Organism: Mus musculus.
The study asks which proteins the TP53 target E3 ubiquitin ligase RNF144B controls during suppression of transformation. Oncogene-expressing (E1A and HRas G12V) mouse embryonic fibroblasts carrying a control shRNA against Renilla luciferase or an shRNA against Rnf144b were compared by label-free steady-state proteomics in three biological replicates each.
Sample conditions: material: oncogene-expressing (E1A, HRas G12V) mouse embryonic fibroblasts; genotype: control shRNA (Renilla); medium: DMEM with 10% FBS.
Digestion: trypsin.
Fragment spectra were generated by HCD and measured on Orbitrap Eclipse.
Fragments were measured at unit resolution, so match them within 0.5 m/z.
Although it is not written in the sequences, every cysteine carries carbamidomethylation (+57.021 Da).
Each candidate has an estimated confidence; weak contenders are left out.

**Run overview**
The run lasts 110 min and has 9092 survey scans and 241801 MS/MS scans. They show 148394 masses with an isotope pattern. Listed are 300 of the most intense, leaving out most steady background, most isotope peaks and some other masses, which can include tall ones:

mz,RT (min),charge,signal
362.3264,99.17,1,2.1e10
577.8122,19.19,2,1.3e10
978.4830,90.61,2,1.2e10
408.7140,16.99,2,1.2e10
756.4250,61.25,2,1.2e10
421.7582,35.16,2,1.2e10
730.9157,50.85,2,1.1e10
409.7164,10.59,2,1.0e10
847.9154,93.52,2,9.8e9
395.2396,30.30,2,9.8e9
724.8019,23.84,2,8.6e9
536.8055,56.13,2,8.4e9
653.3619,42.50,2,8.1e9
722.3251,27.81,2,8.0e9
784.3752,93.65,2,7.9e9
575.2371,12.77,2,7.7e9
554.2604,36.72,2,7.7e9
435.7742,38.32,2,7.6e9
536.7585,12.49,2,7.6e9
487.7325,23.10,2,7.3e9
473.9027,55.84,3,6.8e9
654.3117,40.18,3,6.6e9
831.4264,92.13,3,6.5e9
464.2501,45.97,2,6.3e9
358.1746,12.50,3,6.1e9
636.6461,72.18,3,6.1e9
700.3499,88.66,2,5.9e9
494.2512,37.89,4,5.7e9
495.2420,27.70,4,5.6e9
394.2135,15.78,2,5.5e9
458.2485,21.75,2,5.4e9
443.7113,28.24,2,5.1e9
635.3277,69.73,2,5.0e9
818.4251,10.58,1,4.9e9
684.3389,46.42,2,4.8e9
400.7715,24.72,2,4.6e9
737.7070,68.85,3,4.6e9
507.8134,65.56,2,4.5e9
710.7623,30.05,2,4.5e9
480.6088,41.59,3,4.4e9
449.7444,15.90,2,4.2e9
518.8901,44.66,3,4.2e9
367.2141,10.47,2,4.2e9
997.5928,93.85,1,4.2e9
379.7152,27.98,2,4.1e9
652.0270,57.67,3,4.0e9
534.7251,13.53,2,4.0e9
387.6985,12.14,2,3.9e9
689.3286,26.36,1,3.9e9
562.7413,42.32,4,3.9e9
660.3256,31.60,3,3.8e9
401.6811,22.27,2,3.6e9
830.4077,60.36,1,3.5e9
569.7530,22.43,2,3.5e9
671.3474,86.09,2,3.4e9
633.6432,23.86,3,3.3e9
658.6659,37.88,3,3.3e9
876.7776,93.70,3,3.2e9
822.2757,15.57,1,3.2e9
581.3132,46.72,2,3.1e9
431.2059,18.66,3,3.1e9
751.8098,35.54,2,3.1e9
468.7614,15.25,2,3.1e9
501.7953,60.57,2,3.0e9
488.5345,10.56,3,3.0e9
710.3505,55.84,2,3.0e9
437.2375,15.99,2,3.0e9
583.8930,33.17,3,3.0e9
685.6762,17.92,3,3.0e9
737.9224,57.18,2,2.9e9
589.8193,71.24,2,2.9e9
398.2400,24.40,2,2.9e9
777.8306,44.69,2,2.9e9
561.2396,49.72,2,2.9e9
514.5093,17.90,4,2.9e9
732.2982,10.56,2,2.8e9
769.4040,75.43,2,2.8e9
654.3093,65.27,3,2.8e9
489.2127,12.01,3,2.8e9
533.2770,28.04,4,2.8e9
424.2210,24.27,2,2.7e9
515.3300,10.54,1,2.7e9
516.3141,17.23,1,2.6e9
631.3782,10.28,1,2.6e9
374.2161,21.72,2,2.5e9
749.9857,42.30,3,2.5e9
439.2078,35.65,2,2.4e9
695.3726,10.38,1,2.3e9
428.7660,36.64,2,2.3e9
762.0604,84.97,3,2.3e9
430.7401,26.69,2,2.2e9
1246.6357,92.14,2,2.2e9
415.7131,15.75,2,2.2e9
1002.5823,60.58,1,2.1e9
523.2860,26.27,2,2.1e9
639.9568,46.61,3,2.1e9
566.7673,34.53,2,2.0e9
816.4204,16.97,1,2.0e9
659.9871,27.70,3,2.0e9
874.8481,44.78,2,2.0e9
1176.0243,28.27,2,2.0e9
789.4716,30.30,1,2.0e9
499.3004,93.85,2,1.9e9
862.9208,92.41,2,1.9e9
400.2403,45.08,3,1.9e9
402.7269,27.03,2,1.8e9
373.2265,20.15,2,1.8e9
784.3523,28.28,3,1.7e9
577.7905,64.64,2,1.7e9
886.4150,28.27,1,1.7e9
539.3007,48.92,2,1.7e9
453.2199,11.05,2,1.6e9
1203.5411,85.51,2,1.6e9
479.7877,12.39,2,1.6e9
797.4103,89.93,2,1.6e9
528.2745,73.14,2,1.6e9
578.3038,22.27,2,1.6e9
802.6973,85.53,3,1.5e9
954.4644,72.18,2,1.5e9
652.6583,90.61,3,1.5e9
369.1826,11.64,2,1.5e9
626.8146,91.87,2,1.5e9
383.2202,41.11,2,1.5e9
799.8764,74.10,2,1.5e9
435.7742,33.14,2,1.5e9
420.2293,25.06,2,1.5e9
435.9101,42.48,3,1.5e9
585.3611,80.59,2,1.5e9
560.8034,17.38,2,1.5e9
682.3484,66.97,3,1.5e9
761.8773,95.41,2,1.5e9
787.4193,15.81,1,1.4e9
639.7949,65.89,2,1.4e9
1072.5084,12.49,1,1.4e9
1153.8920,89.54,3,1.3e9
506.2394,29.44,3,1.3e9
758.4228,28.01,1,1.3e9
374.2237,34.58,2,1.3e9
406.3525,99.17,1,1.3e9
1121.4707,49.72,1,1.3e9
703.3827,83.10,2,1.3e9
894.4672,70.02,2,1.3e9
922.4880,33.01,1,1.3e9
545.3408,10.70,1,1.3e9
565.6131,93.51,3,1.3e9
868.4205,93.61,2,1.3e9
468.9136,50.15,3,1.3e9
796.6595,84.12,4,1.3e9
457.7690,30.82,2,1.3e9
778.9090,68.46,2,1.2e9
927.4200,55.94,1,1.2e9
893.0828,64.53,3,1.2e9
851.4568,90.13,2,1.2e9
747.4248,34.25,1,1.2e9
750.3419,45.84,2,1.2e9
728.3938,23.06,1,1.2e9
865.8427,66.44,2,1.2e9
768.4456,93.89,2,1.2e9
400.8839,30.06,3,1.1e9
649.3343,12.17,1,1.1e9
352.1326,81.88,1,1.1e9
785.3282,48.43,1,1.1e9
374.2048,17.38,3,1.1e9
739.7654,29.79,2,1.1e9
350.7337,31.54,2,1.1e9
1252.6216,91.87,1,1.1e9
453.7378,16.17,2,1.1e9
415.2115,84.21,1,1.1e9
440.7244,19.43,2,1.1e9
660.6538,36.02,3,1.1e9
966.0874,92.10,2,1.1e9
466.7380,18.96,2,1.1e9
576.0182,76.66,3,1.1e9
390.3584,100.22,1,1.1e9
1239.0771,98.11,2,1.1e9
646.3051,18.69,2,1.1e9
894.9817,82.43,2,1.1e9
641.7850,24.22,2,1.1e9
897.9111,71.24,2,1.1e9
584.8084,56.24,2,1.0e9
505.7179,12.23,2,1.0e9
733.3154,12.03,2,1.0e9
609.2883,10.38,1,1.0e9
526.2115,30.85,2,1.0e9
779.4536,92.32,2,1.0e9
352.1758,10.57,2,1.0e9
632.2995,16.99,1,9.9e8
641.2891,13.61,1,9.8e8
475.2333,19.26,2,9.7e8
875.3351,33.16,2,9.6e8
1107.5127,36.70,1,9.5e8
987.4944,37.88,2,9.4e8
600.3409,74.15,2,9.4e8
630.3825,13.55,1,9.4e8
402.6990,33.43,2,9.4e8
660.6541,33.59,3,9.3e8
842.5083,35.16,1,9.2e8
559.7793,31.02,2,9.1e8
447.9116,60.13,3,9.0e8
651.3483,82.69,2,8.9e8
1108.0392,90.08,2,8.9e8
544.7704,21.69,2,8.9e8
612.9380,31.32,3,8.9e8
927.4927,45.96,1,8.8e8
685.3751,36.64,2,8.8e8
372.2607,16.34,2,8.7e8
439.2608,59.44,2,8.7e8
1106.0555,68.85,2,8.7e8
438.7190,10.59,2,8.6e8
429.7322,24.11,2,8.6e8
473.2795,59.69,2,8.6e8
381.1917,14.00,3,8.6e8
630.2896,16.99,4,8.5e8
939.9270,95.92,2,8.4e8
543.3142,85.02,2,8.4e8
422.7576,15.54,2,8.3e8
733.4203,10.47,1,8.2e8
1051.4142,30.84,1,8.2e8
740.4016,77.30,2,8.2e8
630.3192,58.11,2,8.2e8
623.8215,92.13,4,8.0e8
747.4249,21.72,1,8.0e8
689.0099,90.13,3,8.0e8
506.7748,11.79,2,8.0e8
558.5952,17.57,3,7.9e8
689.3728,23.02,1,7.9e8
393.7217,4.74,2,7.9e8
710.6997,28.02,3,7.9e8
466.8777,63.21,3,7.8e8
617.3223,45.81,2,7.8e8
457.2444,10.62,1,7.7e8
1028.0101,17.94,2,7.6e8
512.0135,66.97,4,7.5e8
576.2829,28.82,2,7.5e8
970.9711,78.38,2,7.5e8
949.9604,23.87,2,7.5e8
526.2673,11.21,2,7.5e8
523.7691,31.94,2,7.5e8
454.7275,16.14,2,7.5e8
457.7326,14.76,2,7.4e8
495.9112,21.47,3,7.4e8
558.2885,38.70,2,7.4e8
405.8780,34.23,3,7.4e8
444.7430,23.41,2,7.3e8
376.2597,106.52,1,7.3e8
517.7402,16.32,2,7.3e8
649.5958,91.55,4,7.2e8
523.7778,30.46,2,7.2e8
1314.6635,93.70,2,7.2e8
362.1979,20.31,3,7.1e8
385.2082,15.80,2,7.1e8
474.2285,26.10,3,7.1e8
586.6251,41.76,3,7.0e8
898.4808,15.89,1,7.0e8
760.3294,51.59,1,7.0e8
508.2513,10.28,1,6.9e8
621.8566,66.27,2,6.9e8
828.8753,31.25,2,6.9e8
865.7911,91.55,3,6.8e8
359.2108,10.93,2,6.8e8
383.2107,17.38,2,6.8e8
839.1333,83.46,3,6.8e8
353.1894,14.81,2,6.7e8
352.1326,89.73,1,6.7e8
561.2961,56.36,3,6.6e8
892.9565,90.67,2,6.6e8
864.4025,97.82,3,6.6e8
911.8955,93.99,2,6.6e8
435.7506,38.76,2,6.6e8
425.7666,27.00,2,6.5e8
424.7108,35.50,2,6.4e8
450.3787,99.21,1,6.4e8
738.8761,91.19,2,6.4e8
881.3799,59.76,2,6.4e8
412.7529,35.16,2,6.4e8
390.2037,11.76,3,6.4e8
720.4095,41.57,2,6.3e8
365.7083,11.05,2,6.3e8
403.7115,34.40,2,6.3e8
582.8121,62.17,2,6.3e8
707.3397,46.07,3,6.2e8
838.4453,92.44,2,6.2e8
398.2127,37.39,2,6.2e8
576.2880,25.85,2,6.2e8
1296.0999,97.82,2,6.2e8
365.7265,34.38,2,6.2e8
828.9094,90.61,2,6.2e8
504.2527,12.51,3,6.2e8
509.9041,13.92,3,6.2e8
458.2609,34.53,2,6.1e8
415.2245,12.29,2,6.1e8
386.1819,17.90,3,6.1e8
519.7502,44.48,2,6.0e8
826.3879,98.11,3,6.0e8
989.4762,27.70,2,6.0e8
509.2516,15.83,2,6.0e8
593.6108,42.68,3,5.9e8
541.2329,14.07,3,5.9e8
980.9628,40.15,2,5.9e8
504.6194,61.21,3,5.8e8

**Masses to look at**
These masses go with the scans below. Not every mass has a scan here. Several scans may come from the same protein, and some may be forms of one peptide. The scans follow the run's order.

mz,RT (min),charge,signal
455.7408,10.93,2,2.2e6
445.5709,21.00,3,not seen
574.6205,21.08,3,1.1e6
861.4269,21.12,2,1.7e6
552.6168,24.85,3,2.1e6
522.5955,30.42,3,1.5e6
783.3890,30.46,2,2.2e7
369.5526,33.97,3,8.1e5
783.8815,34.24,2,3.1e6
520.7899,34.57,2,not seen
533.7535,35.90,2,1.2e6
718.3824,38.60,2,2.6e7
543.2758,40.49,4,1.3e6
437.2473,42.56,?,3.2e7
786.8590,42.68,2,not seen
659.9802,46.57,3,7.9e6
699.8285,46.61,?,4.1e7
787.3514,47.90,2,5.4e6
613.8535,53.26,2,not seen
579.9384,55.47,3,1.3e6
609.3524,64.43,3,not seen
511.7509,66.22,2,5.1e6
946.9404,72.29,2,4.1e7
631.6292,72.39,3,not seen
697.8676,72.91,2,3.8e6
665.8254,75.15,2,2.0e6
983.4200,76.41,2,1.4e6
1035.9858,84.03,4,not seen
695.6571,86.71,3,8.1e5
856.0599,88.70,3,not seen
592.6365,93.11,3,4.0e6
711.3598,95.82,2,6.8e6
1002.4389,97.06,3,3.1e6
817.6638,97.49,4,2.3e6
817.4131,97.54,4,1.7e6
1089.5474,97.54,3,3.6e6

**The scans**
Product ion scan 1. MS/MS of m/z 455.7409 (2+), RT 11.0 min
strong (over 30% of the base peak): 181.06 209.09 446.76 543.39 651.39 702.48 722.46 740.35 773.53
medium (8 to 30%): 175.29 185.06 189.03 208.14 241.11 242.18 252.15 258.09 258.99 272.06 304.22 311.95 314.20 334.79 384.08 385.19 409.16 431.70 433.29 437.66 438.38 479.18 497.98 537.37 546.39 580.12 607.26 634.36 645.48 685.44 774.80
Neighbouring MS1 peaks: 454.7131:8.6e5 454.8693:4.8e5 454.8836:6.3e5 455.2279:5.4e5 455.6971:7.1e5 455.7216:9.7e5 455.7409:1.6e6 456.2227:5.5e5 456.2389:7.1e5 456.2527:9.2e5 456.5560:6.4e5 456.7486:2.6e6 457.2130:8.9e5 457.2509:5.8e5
Putative IDs:
#1 HAGVLEER: almost certain, 99%
From: Centromere-associated protein E (Cenpe, Q6RT24)
Annotation: 175.29 -> y1 | 181.06 -> a2 | 209.09 -> b2 | 304.22 -> y2 | 433.29 -> y3 | 446.76 -> precursor-H2O 2+ | 546.39 -> y4 | 645.48 -> y5 | 685.44 -> y6-NH3 | 702.48 -> y6 | 773.53 -> y7

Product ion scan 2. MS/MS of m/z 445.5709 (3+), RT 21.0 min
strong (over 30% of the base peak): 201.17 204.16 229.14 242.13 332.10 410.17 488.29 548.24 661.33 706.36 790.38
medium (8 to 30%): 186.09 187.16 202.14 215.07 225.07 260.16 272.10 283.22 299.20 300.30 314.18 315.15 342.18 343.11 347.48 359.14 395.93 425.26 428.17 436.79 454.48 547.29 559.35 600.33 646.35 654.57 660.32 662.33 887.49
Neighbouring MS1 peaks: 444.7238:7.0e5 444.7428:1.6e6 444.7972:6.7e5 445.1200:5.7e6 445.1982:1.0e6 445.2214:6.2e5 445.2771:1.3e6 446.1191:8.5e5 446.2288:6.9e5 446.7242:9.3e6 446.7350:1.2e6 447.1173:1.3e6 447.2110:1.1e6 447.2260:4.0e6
Putative IDs: no reliable match

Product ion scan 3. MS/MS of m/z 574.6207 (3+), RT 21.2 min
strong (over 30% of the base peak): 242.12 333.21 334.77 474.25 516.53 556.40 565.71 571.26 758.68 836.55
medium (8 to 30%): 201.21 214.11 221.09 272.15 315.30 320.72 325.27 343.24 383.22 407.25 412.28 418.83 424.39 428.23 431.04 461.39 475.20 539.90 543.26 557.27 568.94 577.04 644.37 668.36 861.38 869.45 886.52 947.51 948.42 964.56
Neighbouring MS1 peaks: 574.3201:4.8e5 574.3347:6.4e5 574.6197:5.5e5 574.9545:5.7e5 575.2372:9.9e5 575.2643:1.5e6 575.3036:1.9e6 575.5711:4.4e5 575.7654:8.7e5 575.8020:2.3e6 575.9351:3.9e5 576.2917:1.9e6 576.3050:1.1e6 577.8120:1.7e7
Putative IDs:
#1 [-17.0265]-QHPQPPPAQNQNQVR: almost certain, 99%
From: Zyxin (Zyx, Q62523)
Annotation: 221.09 -> a2 | 334.77 -> b6 2+ | 383.22 -> b7 2+ | 418.83 -> b8 2+ | 474.25 -> b4 | 475.20 -> b4 isotope | 516.53 -> y4 | 539.90 -> b10 2+ | 568.94 -> precursor-H2O 3+ | 571.26 -> b5 | 644.37 -> y5 | 668.36 -> b6 | 836.55 -> b8 | 869.45 -> y7-NH3 | 886.52 -> y7 | 947.51 -> b9-NH3 | 964.56 -> b9

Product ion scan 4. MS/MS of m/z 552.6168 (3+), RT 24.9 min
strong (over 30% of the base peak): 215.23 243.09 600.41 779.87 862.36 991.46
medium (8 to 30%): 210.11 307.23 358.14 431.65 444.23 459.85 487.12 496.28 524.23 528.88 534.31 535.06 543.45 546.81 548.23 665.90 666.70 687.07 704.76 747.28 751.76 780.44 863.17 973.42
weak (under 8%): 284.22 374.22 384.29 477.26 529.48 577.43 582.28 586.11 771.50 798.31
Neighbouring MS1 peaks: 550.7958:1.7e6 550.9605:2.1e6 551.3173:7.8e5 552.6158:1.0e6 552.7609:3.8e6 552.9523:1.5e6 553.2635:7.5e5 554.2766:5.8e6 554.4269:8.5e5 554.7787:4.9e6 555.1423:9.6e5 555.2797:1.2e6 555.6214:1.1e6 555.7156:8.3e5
Putative IDs:
#1 PGESGGDGLRPQIASSK: more likely than not, 80%
From: Mediator of RNA polymerase II transcription subunit 1 (Med1, Q925J9), if the peptide is right
Annotation: 243.09 -> b6 2+ | 284.22 -> b3 | 374.22 -> y4-H2O | 444.23 -> y8 2+ | 528.88 -> y10 2+ | 546.81 -> precursor-H2O 3+ | 577.43 -> y11-H2O 2+ | 582.28 -> b7-H2O | 600.41 -> b7 | 687.07 -> y14 2+ | 751.76 -> y15 2+ | 779.87 -> y16 2+

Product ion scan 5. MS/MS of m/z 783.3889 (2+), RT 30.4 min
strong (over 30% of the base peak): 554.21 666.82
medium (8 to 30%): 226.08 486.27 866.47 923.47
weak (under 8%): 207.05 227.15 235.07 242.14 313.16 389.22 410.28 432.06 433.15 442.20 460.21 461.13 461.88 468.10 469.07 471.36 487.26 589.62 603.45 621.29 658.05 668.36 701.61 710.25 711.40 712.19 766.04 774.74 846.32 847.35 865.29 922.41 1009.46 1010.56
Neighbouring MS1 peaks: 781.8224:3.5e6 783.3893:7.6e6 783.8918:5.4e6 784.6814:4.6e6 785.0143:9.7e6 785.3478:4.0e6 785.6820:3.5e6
Putative IDs:
#1 FSPGAPSGPGPQPNQK: almost certain, 99%
From: Zyxin (Zyx, Q62523)
Annotation: 207.05 -> a2 | 235.07 -> b2 | 442.20 -> b5-H2O | 460.21 -> b5 | 461.13 -> b5 isotope | 461.88 -> y9 2+ | 486.27 -> y4 | 487.26 -> y4 isotope | 554.21 -> y11 2+ | 666.82 -> y14 2+ | 711.40 -> y6 | 922.41 -> y9 | 1009.46 -> y10

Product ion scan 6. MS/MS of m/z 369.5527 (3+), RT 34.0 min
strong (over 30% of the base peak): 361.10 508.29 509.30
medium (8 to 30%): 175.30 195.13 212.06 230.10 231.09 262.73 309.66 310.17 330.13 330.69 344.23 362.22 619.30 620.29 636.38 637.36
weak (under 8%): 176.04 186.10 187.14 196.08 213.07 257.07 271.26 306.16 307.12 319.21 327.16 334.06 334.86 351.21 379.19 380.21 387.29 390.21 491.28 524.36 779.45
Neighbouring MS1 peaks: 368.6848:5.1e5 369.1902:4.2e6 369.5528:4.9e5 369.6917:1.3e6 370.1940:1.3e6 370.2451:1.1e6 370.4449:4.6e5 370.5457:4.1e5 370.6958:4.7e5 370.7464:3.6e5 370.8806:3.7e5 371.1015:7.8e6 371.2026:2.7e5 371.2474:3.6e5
Putative IDs:
#1 ANAAAALHVLR: almost certain, 99%
From: Ras and Rab interactor 1 (Rin1, Q921Q7)
Annotation: 175.30 -> y1 | 186.10 -> b2 | 257.07 -> b3 | 262.73 -> y4 2+ | 271.26 -> y2-NH3 | 310.17 -> b4-H2O | 319.21 -> y5 2+ | 361.10 -> b8 2+ | 387.29 -> y3 | 390.21 -> y7 2+ | 524.36 -> y4 | 637.36 -> y5 | 779.45 -> y7

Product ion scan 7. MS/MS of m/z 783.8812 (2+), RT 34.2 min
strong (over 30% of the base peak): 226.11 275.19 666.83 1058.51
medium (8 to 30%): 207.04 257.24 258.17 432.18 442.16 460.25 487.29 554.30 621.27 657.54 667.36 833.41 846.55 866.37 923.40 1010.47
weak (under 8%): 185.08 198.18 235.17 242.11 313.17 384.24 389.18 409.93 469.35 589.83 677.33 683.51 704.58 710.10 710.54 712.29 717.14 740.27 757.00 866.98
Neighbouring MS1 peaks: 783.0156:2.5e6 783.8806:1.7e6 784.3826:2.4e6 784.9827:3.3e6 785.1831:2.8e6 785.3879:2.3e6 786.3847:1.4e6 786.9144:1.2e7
Against scan 5, the neutral mass is about 0.98 Da heavier. Shared peaks include that scan's b2, b5, y11 2+ and y14 2+.
Putative IDs:
#1 FSPGAPSGPGPQPN[+0.9840]QK: almost certain, 99%
From: Zyxin (Zyx, Q62523)
Annotation: 207.04 -> a2 | 235.17 -> b2 | 257.24 -> y2-H2O | 275.19 -> y2 | 389.18 -> b4 | 432.18 -> a5 | 442.16 -> b5-H2O | 460.25 -> b5 | 469.35 -> y4-H2O | 487.29 -> y4 | 554.30 -> y11 2+ | 589.83 -> y12 2+ | 666.83 -> y14 2+ | 710.54 -> y15 2+ | 712.29 -> y6 | 866.37 -> y8 | 923.40 -> y9 | 1010.47 -> y10

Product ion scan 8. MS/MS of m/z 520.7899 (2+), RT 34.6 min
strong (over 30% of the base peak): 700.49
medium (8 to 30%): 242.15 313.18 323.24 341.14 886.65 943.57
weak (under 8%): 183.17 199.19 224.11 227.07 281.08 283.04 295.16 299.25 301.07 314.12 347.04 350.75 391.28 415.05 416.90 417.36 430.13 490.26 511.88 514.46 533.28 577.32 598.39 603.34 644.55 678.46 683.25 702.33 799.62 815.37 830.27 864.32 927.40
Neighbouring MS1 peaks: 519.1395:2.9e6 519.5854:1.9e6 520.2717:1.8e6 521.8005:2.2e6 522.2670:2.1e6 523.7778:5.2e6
Putative IDs:
#1 PGSVPIVSER: almost certain, 99%
From: DDB1- and CUL4-associated factor 13 (Dcaf13, Q6PAC3)
Annotation: 224.11 -> b3-H2O | 242.15 -> b3 | 313.18 -> a4 | 323.24 -> b4-H2O | 341.14 -> b4 | 350.75 -> y6 2+ | 391.28 -> y3 | 511.88 -> precursor-H2O 2+ | 533.28 -> b6-H2O | 603.34 -> y5 | 700.49 -> y6 | 799.62 -> y7 | 886.65 -> y8 | 943.57 -> y9

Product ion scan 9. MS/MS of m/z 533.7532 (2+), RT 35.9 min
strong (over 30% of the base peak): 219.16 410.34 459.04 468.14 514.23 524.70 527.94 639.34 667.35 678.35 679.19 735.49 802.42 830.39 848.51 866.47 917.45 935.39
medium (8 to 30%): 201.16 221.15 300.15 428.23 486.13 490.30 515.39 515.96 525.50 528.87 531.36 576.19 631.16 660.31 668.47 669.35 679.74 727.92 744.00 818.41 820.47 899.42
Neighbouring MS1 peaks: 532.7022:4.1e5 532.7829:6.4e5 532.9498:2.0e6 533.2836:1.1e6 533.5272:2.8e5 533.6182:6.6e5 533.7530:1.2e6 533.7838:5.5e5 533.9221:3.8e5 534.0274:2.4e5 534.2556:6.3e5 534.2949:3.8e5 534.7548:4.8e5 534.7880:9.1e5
Putative IDs:
#1 EAARPCYSL: almost certain, 99%
From: Myb-binding protein 1A (Mybbp1a, Q7TPV4)
Annotation: 201.16 -> b2 | 219.16 -> y2 | 428.23 -> b4 | 524.70 -> precursor-H2O 2+ | 639.34 -> y5 | 667.35 -> b6-H2O | 668.47 -> b6-H2O isotope | 830.39 -> b7-H2O | 848.51 -> b7 | 866.47 -> y7 | 917.45 -> b8-H2O | 935.39 -> b8

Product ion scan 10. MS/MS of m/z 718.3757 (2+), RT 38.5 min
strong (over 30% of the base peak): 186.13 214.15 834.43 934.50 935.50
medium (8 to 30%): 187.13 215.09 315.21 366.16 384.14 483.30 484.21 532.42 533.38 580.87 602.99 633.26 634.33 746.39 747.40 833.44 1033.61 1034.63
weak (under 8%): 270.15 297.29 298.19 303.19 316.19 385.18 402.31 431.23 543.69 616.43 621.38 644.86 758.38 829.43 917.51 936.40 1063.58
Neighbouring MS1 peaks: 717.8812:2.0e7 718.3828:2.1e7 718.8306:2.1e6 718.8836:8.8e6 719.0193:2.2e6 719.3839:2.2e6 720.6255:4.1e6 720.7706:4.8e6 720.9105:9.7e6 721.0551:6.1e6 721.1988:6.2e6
Putative IDs:
#1 NVTSVTSLTTQ[+0.9840]QR: less likely, 20%
#2 NVTSVTSLTTQQR picked at isotope +1: less likely, 10%
From: Myb-binding protein 1A (Mybbp1a, Q7TPV4), if the peptide is right
Annotation, taking the likeliest candidate: 186.13 -> a2 | 214.15 -> b2 | 297.29 -> b3-H2O | 298.19 -> b3-NH3 | 303.19 -> y2 | 315.21 -> b3 | 384.14 -> b4-H2O | 402.31 -> b4 | 483.30 -> b5-H2O | 602.99 -> y11-H2O 2+ | 616.43 -> y5-H2O | 634.33 -> y5 | 747.40 -> y6 | 834.43 -> y7 | 917.51 -> y8-H2O | 935.50 -> y8 | 936.40 -> y8 isotope | 1034.63 -> y9

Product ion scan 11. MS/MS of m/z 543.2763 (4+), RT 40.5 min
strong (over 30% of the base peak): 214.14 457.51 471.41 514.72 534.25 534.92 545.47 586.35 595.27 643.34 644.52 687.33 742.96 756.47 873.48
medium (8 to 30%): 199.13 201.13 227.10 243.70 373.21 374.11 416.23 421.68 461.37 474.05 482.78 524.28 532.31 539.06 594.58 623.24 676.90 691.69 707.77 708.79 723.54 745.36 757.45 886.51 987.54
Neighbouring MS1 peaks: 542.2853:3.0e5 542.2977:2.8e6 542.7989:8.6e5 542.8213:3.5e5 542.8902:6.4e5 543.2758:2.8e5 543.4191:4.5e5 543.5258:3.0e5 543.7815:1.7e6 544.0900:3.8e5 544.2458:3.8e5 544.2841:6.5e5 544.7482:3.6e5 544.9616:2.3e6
Putative IDs:
#1 VAHHGENPVSCPELVQQLR: highly likely, 90%
From: Mediator of RNA polymerase II transcription subunit 1 (Med1, Q925J9)
Annotation: 373.21 -> b7 2+ | 416.23 -> y3 | 421.68 -> b8 2+ | 471.41 -> b9 2+ | 514.72 -> b10 2+ | 539.06 -> precursor-H2O 4+ | 594.58 -> b11 2+ | 643.34 -> y5 | 644.52 -> y5 isotope | 707.77 -> b13 2+ | 745.36 -> b7 | 756.47 -> y6

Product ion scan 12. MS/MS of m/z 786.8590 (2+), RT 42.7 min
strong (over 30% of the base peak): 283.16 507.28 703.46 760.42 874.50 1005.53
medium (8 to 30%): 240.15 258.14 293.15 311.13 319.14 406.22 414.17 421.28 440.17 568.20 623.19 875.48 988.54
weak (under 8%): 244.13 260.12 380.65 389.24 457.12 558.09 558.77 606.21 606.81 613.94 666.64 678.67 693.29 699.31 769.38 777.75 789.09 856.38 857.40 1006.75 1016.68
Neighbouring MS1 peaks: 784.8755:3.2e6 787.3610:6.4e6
Putative IDs:
#1 FYEQMNGPVTSGSR: almost certain, 99%
From: Elongation factor 1-delta (Eef1d, P57776)
Annotation: 244.13 -> y2-H2O | 283.16 -> a2 | 293.15 -> b2-H2O | 311.13 -> b2 | 319.14 -> y3 | 380.65 -> y8 2+ | 389.24 -> y4-NH3 | 406.22 -> y4 | 440.17 -> b3 | 507.28 -> y5 | 568.20 -> b4 | 606.21 -> y6 | 699.31 -> b5 | 703.46 -> y7 | 760.42 -> y8 | 856.38 -> y9-H2O | 857.40 -> y9-NH3 | 874.50 -> y9 | 875.48 -> y9 isotope | 988.54 -> y10-NH3 | 1005.53 -> y10

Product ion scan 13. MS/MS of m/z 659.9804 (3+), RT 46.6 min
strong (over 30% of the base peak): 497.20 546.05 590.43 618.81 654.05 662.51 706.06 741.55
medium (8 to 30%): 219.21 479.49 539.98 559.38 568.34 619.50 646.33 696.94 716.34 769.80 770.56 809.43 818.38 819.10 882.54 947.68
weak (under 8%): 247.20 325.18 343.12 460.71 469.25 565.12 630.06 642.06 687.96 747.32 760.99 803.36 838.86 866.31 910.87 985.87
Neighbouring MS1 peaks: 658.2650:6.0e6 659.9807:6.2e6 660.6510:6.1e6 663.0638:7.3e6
Putative IDs:
#1 [-17.0265]-QSSGPGASSGPGGDHSELIVR: highly likely, 90%
From: a variant or close relative of Elongation factor 1-delta (Eef1d, P57776)
Annotation: 325.18 -> b4-H2O | 343.12 -> b4 | 469.25 -> a6 | 497.20 -> b6 | 546.05 -> y17 3+ | 565.12 -> y18 3+ | 568.34 -> b7 | 590.43 -> y11 2+ | 618.81 -> y12 2+ | 654.05 -> precursor-H2O 3+ | 662.51 -> y13 2+ | 696.94 -> y14-H2O 2+ | 706.06 -> y14 2+ | 716.34 -> y6 | 741.55 -> y15 2+ | 760.99 -> y16-H2O 2+ | 769.80 -> y16 2+ | 809.43 -> y17-H2O 2+ | 818.38 -> y17 2+

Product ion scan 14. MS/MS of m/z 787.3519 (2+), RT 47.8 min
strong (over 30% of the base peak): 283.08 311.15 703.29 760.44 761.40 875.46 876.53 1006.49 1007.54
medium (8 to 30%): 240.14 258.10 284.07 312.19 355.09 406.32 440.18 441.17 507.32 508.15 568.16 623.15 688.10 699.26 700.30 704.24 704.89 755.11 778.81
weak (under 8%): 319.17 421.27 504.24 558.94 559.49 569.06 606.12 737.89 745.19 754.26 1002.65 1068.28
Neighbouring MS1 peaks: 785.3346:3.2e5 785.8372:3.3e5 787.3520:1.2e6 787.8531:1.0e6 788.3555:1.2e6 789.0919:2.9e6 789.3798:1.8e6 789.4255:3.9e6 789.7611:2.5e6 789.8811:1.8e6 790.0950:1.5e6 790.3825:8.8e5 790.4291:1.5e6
Against scan 12, the neutral mass is about 0.99 Da heavier. Shared peaks include that scan's b3, b4, b5, y3, y4, y5, y7 and y8.
Putative IDs:
#1 FYEQMN[+0.9840]GPVTSGSR: highly likely, 90%
From: Elongation factor 1-delta (Eef1d, P57776)
Annotation: 283.08 -> a2 | 311.15 -> b2 | 319.17 -> y3 | 406.32 -> y4 | 440.18 -> b3 | 507.32 -> y5 | 558.94 -> y11-H2O 2+ | 568.16 -> b4 | 569.06 -> b4 isotope | 699.26 -> b5 | 703.29 -> y7 | 704.89 -> y13-H2O 2+ | 760.44 -> y8 | 875.46 -> y9 | 1006.49 -> y10

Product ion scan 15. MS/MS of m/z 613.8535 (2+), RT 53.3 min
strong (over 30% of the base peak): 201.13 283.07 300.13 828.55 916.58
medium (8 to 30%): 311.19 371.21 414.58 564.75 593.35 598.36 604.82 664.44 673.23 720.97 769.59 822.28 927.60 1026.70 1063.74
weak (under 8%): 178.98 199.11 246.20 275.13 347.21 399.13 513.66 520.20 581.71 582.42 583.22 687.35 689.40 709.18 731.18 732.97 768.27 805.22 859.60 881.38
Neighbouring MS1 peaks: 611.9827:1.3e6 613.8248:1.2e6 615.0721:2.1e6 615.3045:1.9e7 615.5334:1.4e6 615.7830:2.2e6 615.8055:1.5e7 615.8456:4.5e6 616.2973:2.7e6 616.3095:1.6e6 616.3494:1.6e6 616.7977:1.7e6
Putative IDs:
#1 AEVVPVTLAAEK: highly likely, 90%
From: Claspin (Clspn, Q80YR7)
Annotation: 201.13 -> b2 | 300.13 -> b3 | 347.21 -> y3 | 371.21 -> a4 | 399.13 -> b4 | 604.82 -> precursor-H2O 2+ | 828.55 -> y8 | 927.60 -> y9 | 1026.70 -> y10

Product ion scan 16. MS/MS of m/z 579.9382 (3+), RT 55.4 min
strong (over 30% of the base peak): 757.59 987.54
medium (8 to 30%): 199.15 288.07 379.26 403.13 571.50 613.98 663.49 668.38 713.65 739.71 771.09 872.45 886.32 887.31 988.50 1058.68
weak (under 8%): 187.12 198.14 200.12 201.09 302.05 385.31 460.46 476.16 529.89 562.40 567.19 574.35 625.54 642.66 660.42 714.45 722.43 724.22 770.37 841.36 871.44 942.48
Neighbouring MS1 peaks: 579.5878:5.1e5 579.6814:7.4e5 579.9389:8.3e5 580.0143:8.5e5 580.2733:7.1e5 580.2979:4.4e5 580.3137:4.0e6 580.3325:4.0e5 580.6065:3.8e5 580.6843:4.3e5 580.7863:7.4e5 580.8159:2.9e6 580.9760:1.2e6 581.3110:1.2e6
Putative IDs:
#1 LPACEAEDLATYEQK: highly likely, 90%
From: Small ribosomal subunit protein mS27 (Mrps27, Q8BK72)
Annotation: 571.50 -> b5 | 574.35 -> precursor-H2O 3+ | 642.66 -> b6 | 668.38 -> y5 | 722.43 -> y6-NH3 | 739.71 -> y6 | 886.32 -> b8 | 887.31 -> b8 isotope

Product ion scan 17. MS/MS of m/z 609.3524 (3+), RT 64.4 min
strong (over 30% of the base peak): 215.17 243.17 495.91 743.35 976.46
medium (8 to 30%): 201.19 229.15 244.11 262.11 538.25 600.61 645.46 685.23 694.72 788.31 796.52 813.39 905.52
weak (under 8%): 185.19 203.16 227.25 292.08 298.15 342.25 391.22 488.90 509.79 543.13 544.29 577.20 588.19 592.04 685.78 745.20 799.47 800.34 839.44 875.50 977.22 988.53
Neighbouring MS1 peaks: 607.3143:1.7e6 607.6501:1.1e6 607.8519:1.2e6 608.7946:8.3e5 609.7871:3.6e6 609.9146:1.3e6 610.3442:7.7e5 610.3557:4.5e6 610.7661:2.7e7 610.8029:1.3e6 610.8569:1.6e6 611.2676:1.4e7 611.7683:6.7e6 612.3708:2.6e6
Putative IDs:
#1 N[+0.9840]LLPVLAQHVAGPSRPR: highly likely, 90%
From: Myb-binding protein 1A (Mybbp1a, Q7TPV4)
Annotation: 201.19 -> a2 | 229.15 -> b2 | 342.25 -> b3 | 488.90 -> y9 2+ | 495.91 -> y14 3+ | 538.25 -> b5 | 588.19 -> y11 2+ | 694.72 -> y13 2+ | 743.35 -> y14 2+ | 799.47 -> y15 2+ | 839.44 -> y8 | 976.46 -> y9

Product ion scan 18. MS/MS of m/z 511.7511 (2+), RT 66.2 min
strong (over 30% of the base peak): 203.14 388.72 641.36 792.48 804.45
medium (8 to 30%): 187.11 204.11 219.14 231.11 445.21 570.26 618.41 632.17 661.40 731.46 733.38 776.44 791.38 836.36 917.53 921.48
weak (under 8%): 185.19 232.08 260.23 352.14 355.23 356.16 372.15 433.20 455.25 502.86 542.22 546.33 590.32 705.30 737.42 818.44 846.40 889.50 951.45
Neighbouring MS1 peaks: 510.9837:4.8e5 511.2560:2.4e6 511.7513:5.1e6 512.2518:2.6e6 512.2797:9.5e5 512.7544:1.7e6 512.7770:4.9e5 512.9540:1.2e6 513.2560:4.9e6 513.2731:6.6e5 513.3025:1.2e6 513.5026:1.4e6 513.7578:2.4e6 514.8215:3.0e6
Putative IDs:
#1 ADVFHAYLS: almost certain, 99%
From: Cullin-associated NEDD8-dissociated protein 1 (Cand1, Q6ZQ38)
Annotation: 187.11 -> b2 | 219.14 -> y2 | 433.20 -> b4 | 502.86 -> precursor-H2O 2+ | 542.22 -> a5 | 570.26 -> b5 | 590.32 -> y5 | 641.36 -> b6 | 737.42 -> y6 | 776.44 -> a7 | 804.45 -> b7 | 818.44 -> y7-H2O | 836.36 -> y7 | 889.50 -> a8 | 917.53 -> b8 | 951.45 -> y8

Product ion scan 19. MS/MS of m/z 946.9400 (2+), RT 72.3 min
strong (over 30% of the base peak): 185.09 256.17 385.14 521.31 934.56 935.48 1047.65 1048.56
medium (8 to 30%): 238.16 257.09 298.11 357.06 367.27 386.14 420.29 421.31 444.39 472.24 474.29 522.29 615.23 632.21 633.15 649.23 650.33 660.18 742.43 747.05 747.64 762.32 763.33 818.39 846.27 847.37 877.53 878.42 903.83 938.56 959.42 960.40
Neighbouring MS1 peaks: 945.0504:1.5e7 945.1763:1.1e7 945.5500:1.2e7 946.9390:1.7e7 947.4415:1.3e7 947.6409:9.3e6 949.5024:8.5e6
Putative IDs:
#1 SPAESCDVLGDIQTCIK: almost certain, 99%
From: Myb-binding protein 1A (Mybbp1a, Q7TPV4)
Annotation: 185.09 -> b2 | 238.16 -> b3-H2O | 256.17 -> b3 | 367.27 -> b4-H2O | 385.14 -> b4 | 386.14 -> b4 isotope | 420.29 -> y3 | 472.24 -> b5 | 521.31 -> y4 | 522.29 -> y4 isotope | 615.23 -> b6-NH3 | 632.21 -> b6 | 649.23 -> y5 | 650.33 -> y5 isotope | 762.32 -> y6 | 818.39 -> a8 | 846.27 -> b8 | 847.37 -> b8 isotope | 877.53 -> y7 | 934.56 -> y8 | 959.42 -> b9 | 960.40 -> b9 isotope | 1047.65 -> y9

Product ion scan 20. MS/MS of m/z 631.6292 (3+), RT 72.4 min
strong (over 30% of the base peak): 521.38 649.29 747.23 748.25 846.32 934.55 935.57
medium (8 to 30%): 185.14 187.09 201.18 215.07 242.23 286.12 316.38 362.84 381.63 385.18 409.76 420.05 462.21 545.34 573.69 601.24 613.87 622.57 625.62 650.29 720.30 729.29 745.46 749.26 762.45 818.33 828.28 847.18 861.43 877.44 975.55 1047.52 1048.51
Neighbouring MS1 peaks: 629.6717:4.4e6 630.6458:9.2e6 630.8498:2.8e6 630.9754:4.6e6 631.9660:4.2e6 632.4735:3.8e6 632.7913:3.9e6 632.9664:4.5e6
Same neutral mass as scan 19, at another charge and at about the same time. The peaks in common include that scan's b4, b8, y4, y5, y6, y7, y8 and y9.
Putative IDs:
#1 SPAESCDVLGDIQTCIK: almost certain, 99%
From: Myb-binding protein 1A (Mybbp1a, Q7TPV4)
Annotation: 185.14 -> b2 | 242.23 -> y2-H2O | 385.18 -> b4 | 521.38 -> y4 | 573.69 -> y10 2+ | 613.87 -> b12-H2O 2+ | 625.62 -> precursor-H2O 3+ | 649.29 -> y5 | 650.29 -> y5 isotope | 729.29 -> b7-H2O | 747.23 -> b7 | 748.25 -> b7 isotope | 762.45 -> y6 | 828.28 -> b8-H2O | 846.32 -> b8 | 847.18 -> b8 isotope | 877.44 -> y7 | 934.55 -> y8 | 935.57 -> y8 isotope | 1047.52 -> y9 | 1048.51 -> y9 isotope

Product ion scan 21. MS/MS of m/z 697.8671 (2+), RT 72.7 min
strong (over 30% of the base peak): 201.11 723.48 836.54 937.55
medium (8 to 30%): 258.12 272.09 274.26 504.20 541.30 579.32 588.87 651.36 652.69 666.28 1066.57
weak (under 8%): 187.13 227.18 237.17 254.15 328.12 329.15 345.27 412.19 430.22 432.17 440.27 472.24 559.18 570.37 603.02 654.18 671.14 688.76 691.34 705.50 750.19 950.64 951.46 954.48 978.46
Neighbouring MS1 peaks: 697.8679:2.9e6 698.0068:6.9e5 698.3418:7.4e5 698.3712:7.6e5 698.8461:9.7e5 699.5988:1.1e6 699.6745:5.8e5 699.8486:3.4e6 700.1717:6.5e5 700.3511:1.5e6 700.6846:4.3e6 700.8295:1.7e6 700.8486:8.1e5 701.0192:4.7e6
Putative IDs:
#1 SLAGETLGSFSGLR: almost certain, 99%
From: Nuclear pore complex protein Nup214 (Nup214, Q80U93)
Annotation: 201.11 -> b2 | 254.15 -> b3-H2O | 272.09 -> b3 | 328.12 -> y3-NH3 | 345.27 -> y3 | 430.22 -> a5 | 432.17 -> y4 | 440.27 -> b5-H2O | 541.30 -> b6-H2O | 559.18 -> b6 | 579.32 -> y5 | 588.87 -> y12-H2O 2+ | 666.28 -> y6 | 688.76 -> precursor-H2O 2+ | 705.50 -> y7-H2O | 723.48 -> y7 | 836.54 -> y8 | 937.55 -> y9 | 1066.57 -> y10

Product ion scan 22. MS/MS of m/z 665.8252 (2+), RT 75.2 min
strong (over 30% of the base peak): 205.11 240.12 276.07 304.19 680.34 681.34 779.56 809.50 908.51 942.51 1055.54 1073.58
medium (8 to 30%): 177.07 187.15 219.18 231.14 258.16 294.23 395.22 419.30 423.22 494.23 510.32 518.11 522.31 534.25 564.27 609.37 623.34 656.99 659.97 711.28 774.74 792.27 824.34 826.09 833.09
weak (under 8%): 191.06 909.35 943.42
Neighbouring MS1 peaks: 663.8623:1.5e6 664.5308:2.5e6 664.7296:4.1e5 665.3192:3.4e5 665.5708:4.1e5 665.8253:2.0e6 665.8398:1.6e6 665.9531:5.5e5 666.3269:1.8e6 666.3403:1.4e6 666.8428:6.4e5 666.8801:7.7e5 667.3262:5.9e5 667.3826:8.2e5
Putative IDs:
#1 CDIYRVTFEK: almost certain, 98%
From: Zinc finger protein 287 (Znf287, Q9EQB9)
Annotation: 258.16 -> y2-H2O or b2-H2O | 276.07 -> b2 or y2 | 423.22 -> y3 | 534.25 -> b4-H2O | 623.34 -> y5 | 656.99 -> precursor-H2O 2+ | 779.56 -> y6 | 908.51 -> b7 | 909.35 -> b7 isotope | 942.51 -> y7 | 943.42 -> y7 isotope | 1055.54 -> y8

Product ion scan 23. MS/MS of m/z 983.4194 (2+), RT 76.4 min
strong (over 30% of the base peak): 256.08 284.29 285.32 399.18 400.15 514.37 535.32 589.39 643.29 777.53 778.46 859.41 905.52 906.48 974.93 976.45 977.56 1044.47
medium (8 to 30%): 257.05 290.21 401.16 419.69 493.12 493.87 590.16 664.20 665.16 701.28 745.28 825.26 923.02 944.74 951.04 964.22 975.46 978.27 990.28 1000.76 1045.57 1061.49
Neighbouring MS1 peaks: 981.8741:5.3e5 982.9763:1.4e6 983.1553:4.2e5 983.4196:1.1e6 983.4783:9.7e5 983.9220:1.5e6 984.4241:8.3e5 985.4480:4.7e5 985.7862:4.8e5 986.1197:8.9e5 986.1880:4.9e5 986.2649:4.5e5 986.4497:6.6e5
Putative IDs:
#1 PWDDETDMAQLETCVR: almost certain, 99%
From: Elongation factor 1-delta (Eef1d, P57776)
Annotation: 256.08 -> a2 | 284.29 -> b2 | 399.18 -> b3 | 514.37 -> b4 | 535.32 -> y4 | 643.29 -> b5 | 664.20 -> y5 | 777.53 -> y6 | 778.46 -> y6 isotope | 859.41 -> b7 | 905.52 -> y7 | 976.45 -> y8 | 977.56 -> y8 isotope | 990.28 -> b8 | 1061.49 -> b9

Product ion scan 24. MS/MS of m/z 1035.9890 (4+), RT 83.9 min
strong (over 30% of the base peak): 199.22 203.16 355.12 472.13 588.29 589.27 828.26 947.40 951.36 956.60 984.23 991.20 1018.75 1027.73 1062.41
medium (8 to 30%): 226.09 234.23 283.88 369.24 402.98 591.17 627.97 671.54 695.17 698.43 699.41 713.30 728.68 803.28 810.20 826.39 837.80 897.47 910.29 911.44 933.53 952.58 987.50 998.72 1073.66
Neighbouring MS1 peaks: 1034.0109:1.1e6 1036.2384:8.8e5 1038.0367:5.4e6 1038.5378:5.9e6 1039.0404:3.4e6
Putative IDs:
#1 VVTSPDVQTSEAQPQEGEDGLGSANLVEQLDTEEPEQSK: about even, 60%
From: Small ribosomal subunit protein mS27 (Mrps27, Q8BK72), if the peptide is right
Annotation: 199.22 -> b2 | 234.23 -> y2 | 369.24 -> b4-H2O | 588.29 -> y5 | 589.27 -> y5 isotope | 698.43 -> b7 | 826.39 -> b8 | 947.40 -> y8 | 987.50 -> y18 2+ | 1027.73 -> b20 2+ | 1062.41 -> y9

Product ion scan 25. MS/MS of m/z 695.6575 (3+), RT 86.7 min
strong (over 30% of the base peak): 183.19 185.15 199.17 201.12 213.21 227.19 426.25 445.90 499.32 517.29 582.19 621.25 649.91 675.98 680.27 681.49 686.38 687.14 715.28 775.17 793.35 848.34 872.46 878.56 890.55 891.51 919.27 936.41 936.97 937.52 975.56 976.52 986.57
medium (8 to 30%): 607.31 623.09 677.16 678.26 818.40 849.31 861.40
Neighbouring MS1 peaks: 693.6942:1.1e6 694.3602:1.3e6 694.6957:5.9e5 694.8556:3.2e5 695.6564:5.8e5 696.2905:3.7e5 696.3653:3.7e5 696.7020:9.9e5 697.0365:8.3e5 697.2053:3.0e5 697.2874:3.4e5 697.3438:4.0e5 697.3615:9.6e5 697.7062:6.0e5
Putative IDs:
#1 MDGPGYGEEEEPLYTVLGK picked at isotope +1: almost certain, 99%
From: DDB1- and CUL4-associated factor 13 (Dcaf13, Q6PAC3)
Annotation: 517.29 -> y5 | 621.25 -> b6 | 678.26 -> b7 | 680.27 -> y6 | 793.35 -> y7 | 890.55 -> y8 | 919.27 -> y17 2+ | 936.41 -> b9

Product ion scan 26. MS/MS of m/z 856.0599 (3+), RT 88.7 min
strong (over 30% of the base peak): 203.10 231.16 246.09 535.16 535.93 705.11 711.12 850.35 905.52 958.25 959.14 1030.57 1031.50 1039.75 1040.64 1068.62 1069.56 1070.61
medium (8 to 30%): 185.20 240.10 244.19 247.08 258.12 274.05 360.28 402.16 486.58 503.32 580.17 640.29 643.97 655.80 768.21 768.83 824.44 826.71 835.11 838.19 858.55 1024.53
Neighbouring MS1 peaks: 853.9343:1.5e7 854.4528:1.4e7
Putative IDs:
#1 TEEQYSLCQELCAELAHDLQK picked at isotope +1: highly likely, 90%
From: DNA polymerase kappa (Polk, Q9QUG2)
Annotation: 203.10 -> a2 | 231.16 -> b2 | 258.12 -> y2-NH3 | 360.28 -> b3 | 503.32 -> y4 | 640.29 -> y5 | 824.44 -> y7 | 958.25 -> y16 2+ | 1024.53 -> y9 | 1039.75 -> y17 2+

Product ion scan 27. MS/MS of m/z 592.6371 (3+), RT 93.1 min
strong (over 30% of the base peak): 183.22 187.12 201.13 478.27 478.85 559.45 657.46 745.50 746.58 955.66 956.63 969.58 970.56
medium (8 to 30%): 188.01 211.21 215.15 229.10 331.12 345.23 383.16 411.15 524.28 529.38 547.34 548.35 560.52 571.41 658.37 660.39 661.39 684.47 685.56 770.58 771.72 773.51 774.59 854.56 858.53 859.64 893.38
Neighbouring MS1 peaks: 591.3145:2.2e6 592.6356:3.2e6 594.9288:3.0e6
Putative IDs:
#1 CLAMCEQILGALLQR: highly likely, 90%
From: N-acylglucosamine 2-epimerase (Renbp, P82343)
Annotation: 345.23 -> b3 | 529.38 -> y4 | 657.46 -> y6 | 658.37 -> y6 isotope | 770.58 -> y7 | 771.72 -> y7 isotope | 893.38 -> b7

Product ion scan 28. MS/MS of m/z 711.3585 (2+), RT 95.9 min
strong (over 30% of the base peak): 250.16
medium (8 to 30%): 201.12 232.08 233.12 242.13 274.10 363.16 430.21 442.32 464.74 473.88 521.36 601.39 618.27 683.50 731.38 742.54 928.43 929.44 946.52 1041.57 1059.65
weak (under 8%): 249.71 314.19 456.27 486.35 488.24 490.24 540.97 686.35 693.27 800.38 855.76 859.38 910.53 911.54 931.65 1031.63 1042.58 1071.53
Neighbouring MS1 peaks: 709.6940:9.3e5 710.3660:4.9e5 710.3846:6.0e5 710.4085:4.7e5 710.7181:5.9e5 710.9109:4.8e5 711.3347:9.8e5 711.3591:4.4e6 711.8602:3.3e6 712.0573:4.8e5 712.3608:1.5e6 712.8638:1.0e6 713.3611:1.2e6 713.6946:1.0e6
Putative IDs:
#1 IQFNDLQSLLCA: almost certain, 99%
From: Importin subunit beta-1 (Kpnb1, P70168)
Annotation: 232.08 -> y2-H2O | 242.13 -> b2 | 250.16 -> y2 | 363.16 -> y3 | 486.35 -> b4-NH3 | 601.39 -> b5-NH3 | 618.27 -> b5 | 731.38 -> b6 | 859.38 -> b7 | 928.43 -> b8-H2O | 946.52 -> b8 | 1031.63 -> a9 | 1041.57 -> b9-H2O | 1059.65 -> b9

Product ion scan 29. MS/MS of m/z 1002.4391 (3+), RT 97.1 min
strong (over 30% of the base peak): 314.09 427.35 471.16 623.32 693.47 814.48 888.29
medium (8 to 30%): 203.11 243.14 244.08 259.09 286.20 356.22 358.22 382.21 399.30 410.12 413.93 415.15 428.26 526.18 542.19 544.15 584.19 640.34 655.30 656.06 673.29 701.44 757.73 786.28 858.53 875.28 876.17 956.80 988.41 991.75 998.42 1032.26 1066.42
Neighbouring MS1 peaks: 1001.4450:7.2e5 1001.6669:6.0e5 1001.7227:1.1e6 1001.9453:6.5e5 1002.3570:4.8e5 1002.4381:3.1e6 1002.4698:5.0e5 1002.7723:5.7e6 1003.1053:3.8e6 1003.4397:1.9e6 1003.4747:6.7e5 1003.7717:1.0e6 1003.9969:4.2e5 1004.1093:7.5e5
Putative IDs:
#1 AGNALGGVDNEEEEELGDEAMMALDQNLA: highly likely, 90%
From: Myb-binding protein 1A (Mybbp1a, Q7TPV4)
Annotation: 203.11 -> y2 | 243.14 -> b3 | 314.09 -> b4 | 410.12 -> b5-NH3 | 427.35 -> b5 | 428.26 -> b5 isotope | 542.19 -> y5-H2O | 623.32 -> b8-NH3 | 640.34 -> b8 | 655.30 -> y6-H2O | 673.29 -> y6 | 693.47 -> b14 2+ | 757.73 -> b15 2+ | 814.48 -> b16 2+ | 875.28 -> y8 | 988.41 -> y9-H2O | 998.42 -> b11 | 1066.42 -> b21 2+

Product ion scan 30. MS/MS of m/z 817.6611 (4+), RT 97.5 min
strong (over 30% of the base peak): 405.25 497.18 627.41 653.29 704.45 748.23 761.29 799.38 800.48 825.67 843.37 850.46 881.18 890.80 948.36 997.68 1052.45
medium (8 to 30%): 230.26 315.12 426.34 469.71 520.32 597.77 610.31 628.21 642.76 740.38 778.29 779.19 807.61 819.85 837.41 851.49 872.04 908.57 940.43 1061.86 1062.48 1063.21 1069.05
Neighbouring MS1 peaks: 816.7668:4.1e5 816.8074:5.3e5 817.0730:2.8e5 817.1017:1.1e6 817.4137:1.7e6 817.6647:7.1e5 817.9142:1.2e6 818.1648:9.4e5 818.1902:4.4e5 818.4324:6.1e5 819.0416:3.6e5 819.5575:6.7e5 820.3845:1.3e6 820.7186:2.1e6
Putative IDs:
#1 ALQSNILPFCDEVMQLLLEN[+0.9840]LGNENVHR: less likely, 30%
#2 ALQSNILPFCDEVMQ[+0.9840]LLLENLGNENVHR: less likely, 20%
#3 ALQSNILPFCDEVMQLLLENLGNENVHR picked at isotope +1: less likely, 15%
#4 ALQSNILPFCDEVMQLLLENLGNEN[+0.9840]VHR: less likely, 5%
From: Importin subunit beta-1 (Kpnb1, P70168), if the peptide is right
Annotation, taking the likeliest candidate: 469.71 -> y8 2+ | 610.31 -> b6-NH3 | 627.41 -> b6 | 628.21 -> b6 isotope | 740.38 -> b7 | 825.67 -> y14 2+ or y7 | 837.41 -> b8 | 881.18 -> y22 3+ | 890.80 -> y15 2+ | 940.43 -> y16 2+ | 1062.48 -> y18 2+

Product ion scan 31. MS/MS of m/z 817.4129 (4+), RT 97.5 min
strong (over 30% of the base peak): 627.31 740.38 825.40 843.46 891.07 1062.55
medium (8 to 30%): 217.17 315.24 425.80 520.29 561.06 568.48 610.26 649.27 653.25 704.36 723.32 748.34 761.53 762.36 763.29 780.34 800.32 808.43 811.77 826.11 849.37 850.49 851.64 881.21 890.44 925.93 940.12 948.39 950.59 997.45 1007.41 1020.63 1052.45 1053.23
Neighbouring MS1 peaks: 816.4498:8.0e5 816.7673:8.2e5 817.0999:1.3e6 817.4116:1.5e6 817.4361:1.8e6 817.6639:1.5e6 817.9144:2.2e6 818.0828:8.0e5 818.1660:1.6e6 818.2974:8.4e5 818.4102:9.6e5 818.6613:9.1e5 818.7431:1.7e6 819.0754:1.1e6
Putative IDs:
#1 ALQSNILPFCDEVMQLLLENLGNENVHR: highly likely, 90%
From: Importin subunit beta-1 (Kpnb1, P70168)
Annotation: 610.26 -> b6-NH3 | 627.31 -> b6 | 704.36 -> y12 2+ | 723.32 -> b7-NH3 | 740.38 -> b7 | 808.43 -> y7-NH3 | 825.40 -> y7 | 843.46 -> y21 3+ | 890.44 -> y15 2+ | 940.12 -> y16 2+ | 1052.45 -> y9

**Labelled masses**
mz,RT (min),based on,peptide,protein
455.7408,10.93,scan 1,HAGVLEER,Cenpe
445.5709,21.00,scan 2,no label,-
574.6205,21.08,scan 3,[-17.0265]-QHPQPPPAQNQNQVR,Zyx
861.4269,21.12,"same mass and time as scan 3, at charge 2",[-17.0265]-QHPQPPPAQNQNQVR,Zyx
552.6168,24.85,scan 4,PGESGGDGLRPQIASSK (uncertain),"Med1, if the peptide is right"
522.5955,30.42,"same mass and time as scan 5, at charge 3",FSPGAPSGPGPQPNQK,Zyx
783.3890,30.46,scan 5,FSPGAPSGPGPQPNQK,Zyx
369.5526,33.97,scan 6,ANAAAALHVLR,Rin1
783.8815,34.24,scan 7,FSPGAPSGPGPQPN[+0.9840]QK,Zyx
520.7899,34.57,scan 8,PGSVPIVSER,Dcaf13
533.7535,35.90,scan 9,EAARPCYSL,Mybbp1a
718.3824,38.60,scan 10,NVTSVTSLTTQ[+0.9840]QR (only a guess),"Mybbp1a, if the peptide is right"
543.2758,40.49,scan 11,VAHHGENPVSCPELVQQLR,Med1
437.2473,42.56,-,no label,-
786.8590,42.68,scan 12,FYEQMNGPVTSGSR,Eef1d
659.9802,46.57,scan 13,[-17.0265]-QSSGPGASSGPGGDHSELIVR,a variant or close relative of Eef1d
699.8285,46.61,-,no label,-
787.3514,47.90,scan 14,FYEQMN[+0.9840]GPVTSGSR,Eef1d
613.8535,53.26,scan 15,AEVVPVTLAAEK,Clspn
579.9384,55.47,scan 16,LPACEAEDLATYEQK,Mrps27
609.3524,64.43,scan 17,N[+0.9840]LLPVLAQHVAGPSRPR,Mybbp1a
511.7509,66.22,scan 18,ADVFHAYLS,Cand1
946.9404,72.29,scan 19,SPAESCDVLGDIQTCIK,Mybbp1a
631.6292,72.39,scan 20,SPAESCDVLGDIQTCIK,Mybbp1a
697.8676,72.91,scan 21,SLAGETLGSFSGLR,Nup214
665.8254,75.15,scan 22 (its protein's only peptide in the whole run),CDIYRVTFEK,Znf287 (rests on one peptide)
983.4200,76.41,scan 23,PWDDETDMAQLETCVR,Eef1d
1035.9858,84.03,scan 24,VVTSPDVQTSEAQPQEGEDGLGSANLVEQLDTEEPEQSK (uncertain),"Mrps27, if the peptide is right"
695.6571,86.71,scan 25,MDGPGYGEEEEPLYTVLGK picked at isotope +1,Dcaf13
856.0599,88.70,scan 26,TEEQYSLCQELCAELAHDLQK picked at isotope +1,Polk
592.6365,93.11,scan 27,CLAMCEQILGALLQR,Renbp
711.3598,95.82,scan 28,IQFNDLQSLLCA,Kpnb1
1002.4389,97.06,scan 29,AGNALGGVDNEEEEELGDEAMMALDQNLA,Mybbp1a
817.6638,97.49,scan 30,ALQSNILPFCDEVMQLLLEN[+0.9840]LGNENVHR (only a guess),"Kpnb1, if the peptide is right"
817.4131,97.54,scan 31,ALQSNILPFCDEVMQLLLENLGNENVHR,Kpnb1
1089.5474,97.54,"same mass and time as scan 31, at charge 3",ALQSNILPFCDEVMQLLLENLGNENVHR,Kpnb1

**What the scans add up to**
- Scans 3, 5 and 7: 2 peptides of Zyxin (Zyx, Q62523). These scans cover residues 271-286 and 321-335 of its 564 residues.
- Scans 8 and 25: 2 peptides of DDB1- and CUL4-associated factor 13 (Dcaf13, Q6PAC3). These scans cover residues 138-156 and 427-436 of its 445 residues.
- Scans 9, 17, 19, 20 and 29: 4 peptides of Myb-binding protein 1A (Mybbp1a, Q7TPV4). These scans cover residues 84-92, 607-623, 765-793 and 1006-1022 of its 1344 residues. Scan 10 may belong here too.
- Scans 12, 13, 14 and 23: 3 peptides of Elongation factor 1-delta (Eef1d, P57776) or of its close relatives.
- Scans 28 and 31: 2 peptides of Importin subunit beta-1 (Kpnb1, P70168). These scans cover residues 575-586 and 680-707 of its 876 residues. Scan 30 may belong here too.